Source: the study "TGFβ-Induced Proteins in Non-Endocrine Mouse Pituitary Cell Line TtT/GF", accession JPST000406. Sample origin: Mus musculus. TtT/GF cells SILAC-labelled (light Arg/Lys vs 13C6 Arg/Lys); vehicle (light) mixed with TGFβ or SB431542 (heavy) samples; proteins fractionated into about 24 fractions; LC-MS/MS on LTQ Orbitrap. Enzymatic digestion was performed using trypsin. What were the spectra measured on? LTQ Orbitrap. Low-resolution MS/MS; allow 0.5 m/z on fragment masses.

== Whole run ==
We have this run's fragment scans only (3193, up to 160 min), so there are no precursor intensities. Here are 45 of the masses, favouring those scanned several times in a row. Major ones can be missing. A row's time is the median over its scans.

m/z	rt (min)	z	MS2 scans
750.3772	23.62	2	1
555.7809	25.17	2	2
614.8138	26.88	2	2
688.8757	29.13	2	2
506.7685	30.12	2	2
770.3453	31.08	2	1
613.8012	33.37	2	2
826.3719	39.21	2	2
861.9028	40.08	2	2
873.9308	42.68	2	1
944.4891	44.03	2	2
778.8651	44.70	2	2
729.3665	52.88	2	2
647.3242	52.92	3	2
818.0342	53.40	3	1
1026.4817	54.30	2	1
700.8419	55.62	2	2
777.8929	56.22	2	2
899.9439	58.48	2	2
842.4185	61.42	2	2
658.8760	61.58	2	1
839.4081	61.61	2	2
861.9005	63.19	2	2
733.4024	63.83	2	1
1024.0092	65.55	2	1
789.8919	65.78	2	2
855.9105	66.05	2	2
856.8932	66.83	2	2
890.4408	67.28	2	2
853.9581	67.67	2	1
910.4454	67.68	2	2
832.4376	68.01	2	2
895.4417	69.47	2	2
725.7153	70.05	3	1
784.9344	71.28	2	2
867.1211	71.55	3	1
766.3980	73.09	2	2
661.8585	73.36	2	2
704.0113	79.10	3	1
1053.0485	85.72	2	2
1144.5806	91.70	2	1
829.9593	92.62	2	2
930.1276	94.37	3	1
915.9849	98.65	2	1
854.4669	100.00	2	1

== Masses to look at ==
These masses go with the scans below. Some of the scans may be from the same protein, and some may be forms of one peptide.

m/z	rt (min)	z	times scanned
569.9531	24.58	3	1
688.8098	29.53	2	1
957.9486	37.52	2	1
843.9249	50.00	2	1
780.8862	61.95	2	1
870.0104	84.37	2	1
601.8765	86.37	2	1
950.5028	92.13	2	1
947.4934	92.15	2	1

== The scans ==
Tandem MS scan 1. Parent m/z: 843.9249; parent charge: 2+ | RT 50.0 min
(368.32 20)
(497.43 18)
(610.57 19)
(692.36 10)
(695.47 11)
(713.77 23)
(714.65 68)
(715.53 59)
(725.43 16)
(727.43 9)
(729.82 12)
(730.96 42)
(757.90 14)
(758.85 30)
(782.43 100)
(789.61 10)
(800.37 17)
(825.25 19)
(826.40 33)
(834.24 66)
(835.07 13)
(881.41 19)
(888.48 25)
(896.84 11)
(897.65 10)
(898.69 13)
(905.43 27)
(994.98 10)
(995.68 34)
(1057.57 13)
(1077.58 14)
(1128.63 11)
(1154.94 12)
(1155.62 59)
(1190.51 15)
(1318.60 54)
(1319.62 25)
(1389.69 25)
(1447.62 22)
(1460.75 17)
Best match: LIAAYC(cam)NVGDIEGASK(+6) (prob. 99%)
From: Leucine-rich PPR motif-containing protein, mitochondrial (Lrpprc, Q6PB66)
Interpreted peaks: 368.32 = y4 | 497.43 = y5 | 610.57 = y6 | 725.43 = y7 | 782.43 = y8 | 881.41 = y9 | 995.68 = y10 | 1155.62 = y11 | 1318.60 = y12 | 1389.69 = y13 | 695.47 = y13^2+ | 1460.75 = y14 | 730.96 = y14^2+ | 692.36 = b6 | 905.43 = b8 | 1077.58 = b10 | 1190.51 = b11 | 1447.62 = b14 | 888.48 = b8-17

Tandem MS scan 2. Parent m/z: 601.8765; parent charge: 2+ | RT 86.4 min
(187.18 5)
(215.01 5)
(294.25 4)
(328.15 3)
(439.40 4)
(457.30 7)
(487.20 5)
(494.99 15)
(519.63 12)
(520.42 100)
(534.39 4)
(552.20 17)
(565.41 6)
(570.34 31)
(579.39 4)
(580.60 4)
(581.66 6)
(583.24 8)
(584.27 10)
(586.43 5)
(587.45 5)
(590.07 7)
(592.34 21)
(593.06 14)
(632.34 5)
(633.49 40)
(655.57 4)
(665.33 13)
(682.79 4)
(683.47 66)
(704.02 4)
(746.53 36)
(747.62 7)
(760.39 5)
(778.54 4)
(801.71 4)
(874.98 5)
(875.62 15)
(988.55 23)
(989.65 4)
Best match: TLLELIPELR(+6) (prob. 99%)
From: Leucine-rich PPR motif-containing protein, mitochondrial (Lrpprc, Q6PB66)
Interpreted peaks: 294.25 = y2 | 520.42 = y4 | 633.49 = y5 | 746.53 = y6 | 875.62 = y7 | 988.55 = y8 | 494.99 = y8^2+ | 328.15 = b3 | 457.30 = b4 | 570.34 = b5 | 683.47 = b6 | 439.40 = b4-18 | 665.33 = b6-18 | 187.18 = a2 | 593.06 = parent-18^2+ | 747.62 = y6 iso1 | 989.65 = y8 iso1

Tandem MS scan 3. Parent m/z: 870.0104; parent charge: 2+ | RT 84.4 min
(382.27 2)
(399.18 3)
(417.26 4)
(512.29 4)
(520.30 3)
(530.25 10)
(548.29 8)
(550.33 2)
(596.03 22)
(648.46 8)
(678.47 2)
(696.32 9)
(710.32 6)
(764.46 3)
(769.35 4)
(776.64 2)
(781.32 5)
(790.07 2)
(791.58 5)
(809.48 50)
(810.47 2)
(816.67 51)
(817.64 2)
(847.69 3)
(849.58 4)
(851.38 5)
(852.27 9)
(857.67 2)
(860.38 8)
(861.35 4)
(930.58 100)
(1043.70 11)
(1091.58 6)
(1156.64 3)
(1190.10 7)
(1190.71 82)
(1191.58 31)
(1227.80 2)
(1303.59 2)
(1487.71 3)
Best match: VGLLEALLPGQPEAVAR(+6) (prob. 98%)
From: Glutathione synthetase (Gss, P51855)
Interpreted peaks: 648.46 = y6 | 776.64 = y7 | 417.26 = y8^2+ | 930.58 = y9 | 1043.70 = y10 | 1156.64 = y11 | 1227.80 = y12 | 512.29 = b5 | 696.32 = b7 | 809.48 = b8 | 1091.58 = b11 | 1487.71 = b15 | 678.47 = b7-18 | 791.58 = b8-18 | 810.47 = b8 iso1

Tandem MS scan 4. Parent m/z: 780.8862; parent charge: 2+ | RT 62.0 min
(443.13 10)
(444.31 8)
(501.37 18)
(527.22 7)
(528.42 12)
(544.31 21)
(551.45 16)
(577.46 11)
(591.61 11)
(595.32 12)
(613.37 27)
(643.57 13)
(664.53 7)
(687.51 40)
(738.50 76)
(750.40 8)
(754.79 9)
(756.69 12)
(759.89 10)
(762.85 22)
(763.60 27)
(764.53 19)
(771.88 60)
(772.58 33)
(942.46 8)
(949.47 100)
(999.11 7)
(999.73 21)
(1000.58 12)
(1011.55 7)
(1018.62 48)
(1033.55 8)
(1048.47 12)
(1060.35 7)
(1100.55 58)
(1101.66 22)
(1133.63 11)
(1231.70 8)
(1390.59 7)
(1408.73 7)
Best match: GGNTMTGDAIDYLVK(+6) (prob. 99%)
From: Collagen alpha-1(XII) chain (Col12a1, Q60847)
Interpreted peaks: 528.42 = y4 | 643.57 = y5 | 756.69 = y6 | 942.46 = y8 | 999.73 = y9 | 1100.55 = y10 | 1231.70 = y11 | 1033.55 = b11 | 1408.73 = b14 | 738.50 = y6-18 | 443.13 = b5-18 | 544.31 = b6-18 | 1390.59 = b14-18 | 771.88 = parent-18^2+ | 1000.58 = y9 iso1 | 1101.66 = y10 iso1

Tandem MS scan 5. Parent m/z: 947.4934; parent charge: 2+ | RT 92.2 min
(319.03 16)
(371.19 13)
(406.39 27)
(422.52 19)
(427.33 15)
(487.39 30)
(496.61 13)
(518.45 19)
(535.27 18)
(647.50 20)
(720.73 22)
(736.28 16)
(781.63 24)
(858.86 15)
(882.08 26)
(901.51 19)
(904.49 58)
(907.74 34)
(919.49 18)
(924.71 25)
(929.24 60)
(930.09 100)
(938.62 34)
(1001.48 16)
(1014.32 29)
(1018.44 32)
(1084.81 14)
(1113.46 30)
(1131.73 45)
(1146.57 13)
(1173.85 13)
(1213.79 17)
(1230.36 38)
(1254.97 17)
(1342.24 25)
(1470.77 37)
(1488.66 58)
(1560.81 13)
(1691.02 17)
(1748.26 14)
Best match: QSTSFLVLQEILESDGK (prob. 99%)
From: PDZ and LIM domain protein 1 (Pdlim1, O70400)
Interpreted peaks: 319.03 = y3 | 406.39 = y4 | 535.27 = y5 | 1018.44 = y9 | 1131.73 = y10 | 1230.36 = y11 | 1488.66 = b13 | 1691.02 = b15 | 1001.48 = y9-17 | 1113.46 = y10-18 | 1560.81 = y14-17 | 647.50 = b6-17 | 1470.77 = b13-18 | 938.62 = parent-18^2+

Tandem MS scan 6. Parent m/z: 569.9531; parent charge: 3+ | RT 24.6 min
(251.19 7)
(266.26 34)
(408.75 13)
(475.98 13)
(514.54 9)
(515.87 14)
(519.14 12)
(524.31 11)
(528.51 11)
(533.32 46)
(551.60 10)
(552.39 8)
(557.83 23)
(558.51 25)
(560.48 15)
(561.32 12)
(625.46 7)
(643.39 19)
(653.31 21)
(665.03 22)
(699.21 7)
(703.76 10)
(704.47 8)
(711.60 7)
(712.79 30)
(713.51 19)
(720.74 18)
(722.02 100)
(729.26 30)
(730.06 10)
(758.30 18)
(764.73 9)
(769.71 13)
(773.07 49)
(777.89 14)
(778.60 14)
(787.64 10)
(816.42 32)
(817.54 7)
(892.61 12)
Best match: YSEK(+6)EDK(+6)YEEEIK(+6) (prob. 99%)
From: Tropomyosin alpha-4 chain (Tpm4, Q6IRU2)
Interpreted peaks: 266.26 = y2 | 524.31 = y4 | 653.31 = y5 | 816.42 = y6 | 408.75 = y6^2+ | 475.98 = y7^2+ | 533.32 = y8^2+ | 665.03 = y10^2+ | 729.26 = y11^2+ | 773.07 = y12^2+ | 515.87 = y12^3+ | 251.19 = b2 | 643.39 = b5 | 758.30 = b6 | 892.61 = b7 | 528.51 = b8^2+ | 722.02 = b11^2+ | 778.60 = b12^2+ | 625.46 = b5-18 | 712.79 = b11-18^2+ | 817.54 = y6 iso1

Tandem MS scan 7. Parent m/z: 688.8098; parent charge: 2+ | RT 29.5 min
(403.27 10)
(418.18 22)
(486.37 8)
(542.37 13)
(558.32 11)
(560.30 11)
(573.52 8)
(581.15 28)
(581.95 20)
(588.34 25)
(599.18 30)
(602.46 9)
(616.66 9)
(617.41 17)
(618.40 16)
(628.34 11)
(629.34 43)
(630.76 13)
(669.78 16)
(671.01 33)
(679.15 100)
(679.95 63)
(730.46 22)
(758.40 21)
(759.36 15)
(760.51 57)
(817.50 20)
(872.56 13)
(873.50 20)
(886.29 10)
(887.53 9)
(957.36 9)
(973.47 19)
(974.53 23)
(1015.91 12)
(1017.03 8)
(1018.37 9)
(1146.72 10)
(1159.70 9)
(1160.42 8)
Best match: SEGETIMSSNMGK(+6) (prob. 99%)
From: Coatomer subunit delta (Arcn1, Q5XJY5)
Interpreted peaks: 542.37 = y5 | 629.34 = y6 | 760.51 = y7 | 873.50 = y8 | 974.53 = y9 | 581.15 = y11^2+ | 403.27 = b4 | 617.41 = b6 | 730.46 = b7-18 | 817.50 = b8-18

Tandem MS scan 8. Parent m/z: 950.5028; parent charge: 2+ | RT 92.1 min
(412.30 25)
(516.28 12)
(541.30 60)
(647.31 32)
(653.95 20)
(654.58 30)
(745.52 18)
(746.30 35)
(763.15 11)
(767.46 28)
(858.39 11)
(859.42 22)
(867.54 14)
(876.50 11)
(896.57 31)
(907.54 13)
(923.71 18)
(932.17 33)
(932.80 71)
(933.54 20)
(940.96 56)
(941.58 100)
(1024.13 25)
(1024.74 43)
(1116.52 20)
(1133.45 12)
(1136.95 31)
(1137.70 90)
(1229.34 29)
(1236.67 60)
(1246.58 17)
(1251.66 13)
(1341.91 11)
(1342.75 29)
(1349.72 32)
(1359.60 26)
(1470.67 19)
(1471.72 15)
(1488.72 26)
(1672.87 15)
Against scan 5, the neutral mass is about 6.02 Da heavier. Shared peaks include that scan's b13. Shifted by that mass: that scan's y4 to 412.30, y5 to 541.30, y9 to 1024.74, y10 to 1137.70, y11 to 1236.67.
Best match: QSTSFLVLQEILESDGK(+6) (prob. 99%)
From: PDZ and LIM domain protein 1 (Pdlim1, O70400)
Interpreted peaks: 412.30 = y4 | 541.30 = y5 | 654.58 = y6 | 767.46 = y7 | 896.57 = y8 | 1024.74 = y9 | 1137.70 = y10 | 1236.67 = y11 | 1349.72 = y12 | 763.15 = b7 | 876.50 = b8 | 1133.45 = b10 | 1246.58 = b11 | 1359.60 = b12 | 1488.72 = b13 | 647.31 = b6-17 | 745.52 = b7-18 | 746.30 = b7-17 | 858.39 = b8-18 | 859.42 = b8-17 | 1116.52 = b10-17 | 1341.91 = b12-18 | 1342.75 = b12-17 | 1470.67 = b13-18 | 1672.87 = b15-18 | 941.58 = parent-18^2+ | 1471.72 = b13-18 iso1

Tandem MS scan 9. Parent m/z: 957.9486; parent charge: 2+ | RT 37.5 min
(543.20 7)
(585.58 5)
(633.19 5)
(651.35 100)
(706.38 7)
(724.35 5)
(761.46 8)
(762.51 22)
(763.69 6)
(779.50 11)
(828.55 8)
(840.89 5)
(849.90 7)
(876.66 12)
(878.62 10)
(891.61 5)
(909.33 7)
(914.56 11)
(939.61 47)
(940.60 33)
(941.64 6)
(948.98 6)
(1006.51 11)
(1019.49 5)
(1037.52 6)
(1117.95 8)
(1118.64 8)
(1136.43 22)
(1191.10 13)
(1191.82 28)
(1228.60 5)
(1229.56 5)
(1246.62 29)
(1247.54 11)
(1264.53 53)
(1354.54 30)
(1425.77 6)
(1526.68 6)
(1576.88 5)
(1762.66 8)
Best match: SEGDTAYGQQVQPNTWK(+6) (prob. 99%)
From: Lipoma-preferred partner homolog (Lpp, Q8BFW7)
Interpreted peaks: 651.35 = y5 | 779.50 = y6 | 878.62 = y7 | 1006.51 = y8 | 1191.82 = y10 | 1354.54 = y11 | 1425.77 = y12 | 1526.68 = y13 | 849.90 = y15^2+ | 914.56 = y16^2+ | 724.35 = b7 | 909.33 = b9 | 1037.52 = b10 | 1136.43 = b11 | 1264.53 = b12 | 1576.88 = b15 | 1762.66 = b16 | 633.19 = y5-18 | 761.46 = y6-18 | 762.51 = y6-17 | 840.89 = y15-18^2+ | 543.20 = b6-18 | 706.38 = b7-18 | 1019.49 = b10-18 | 1118.64 = b11-18 | 1246.62 = b12-18 | 948.98 = parent-18^2+ | 763.69 = y6-17 iso1

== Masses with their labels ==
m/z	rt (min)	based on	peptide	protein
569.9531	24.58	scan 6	YSEK(+6)EDK(+6)YEEEIK(+6)	Tpm4
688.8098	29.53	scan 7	SEGETIMSSNMGK(+6)	Arcn1
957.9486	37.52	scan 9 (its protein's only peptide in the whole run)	SEGDTAYGQQVQPNTWK(+6)	Lpp (rests on one peptide)
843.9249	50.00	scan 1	LIAAYC(cam)NVGDIEGASK(+6)	Lrpprc
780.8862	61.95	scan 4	GGNTMTGDAIDYLVK(+6)	Col12a1
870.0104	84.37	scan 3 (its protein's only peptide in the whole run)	VGLLEALLPGQPEAVAR(+6)	Gss (rests on one peptide)
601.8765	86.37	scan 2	TLLELIPELR(+6)	Lrpprc
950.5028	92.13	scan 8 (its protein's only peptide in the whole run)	QSTSFLVLQEILESDGK(+6)	Pdlim1 (rests on one peptide)
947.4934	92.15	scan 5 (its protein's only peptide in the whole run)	QSTSFLVLQEILESDGK	Pdlim1 (rests on one peptide)

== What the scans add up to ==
- Scans 1 and 2: 2 peptides of Leucine-rich PPR motif-containing protein, mitochondrial (Lrpprc, Q6PB66). These scans cover residues 202-217 and 1304-1313 of its 1392 residues.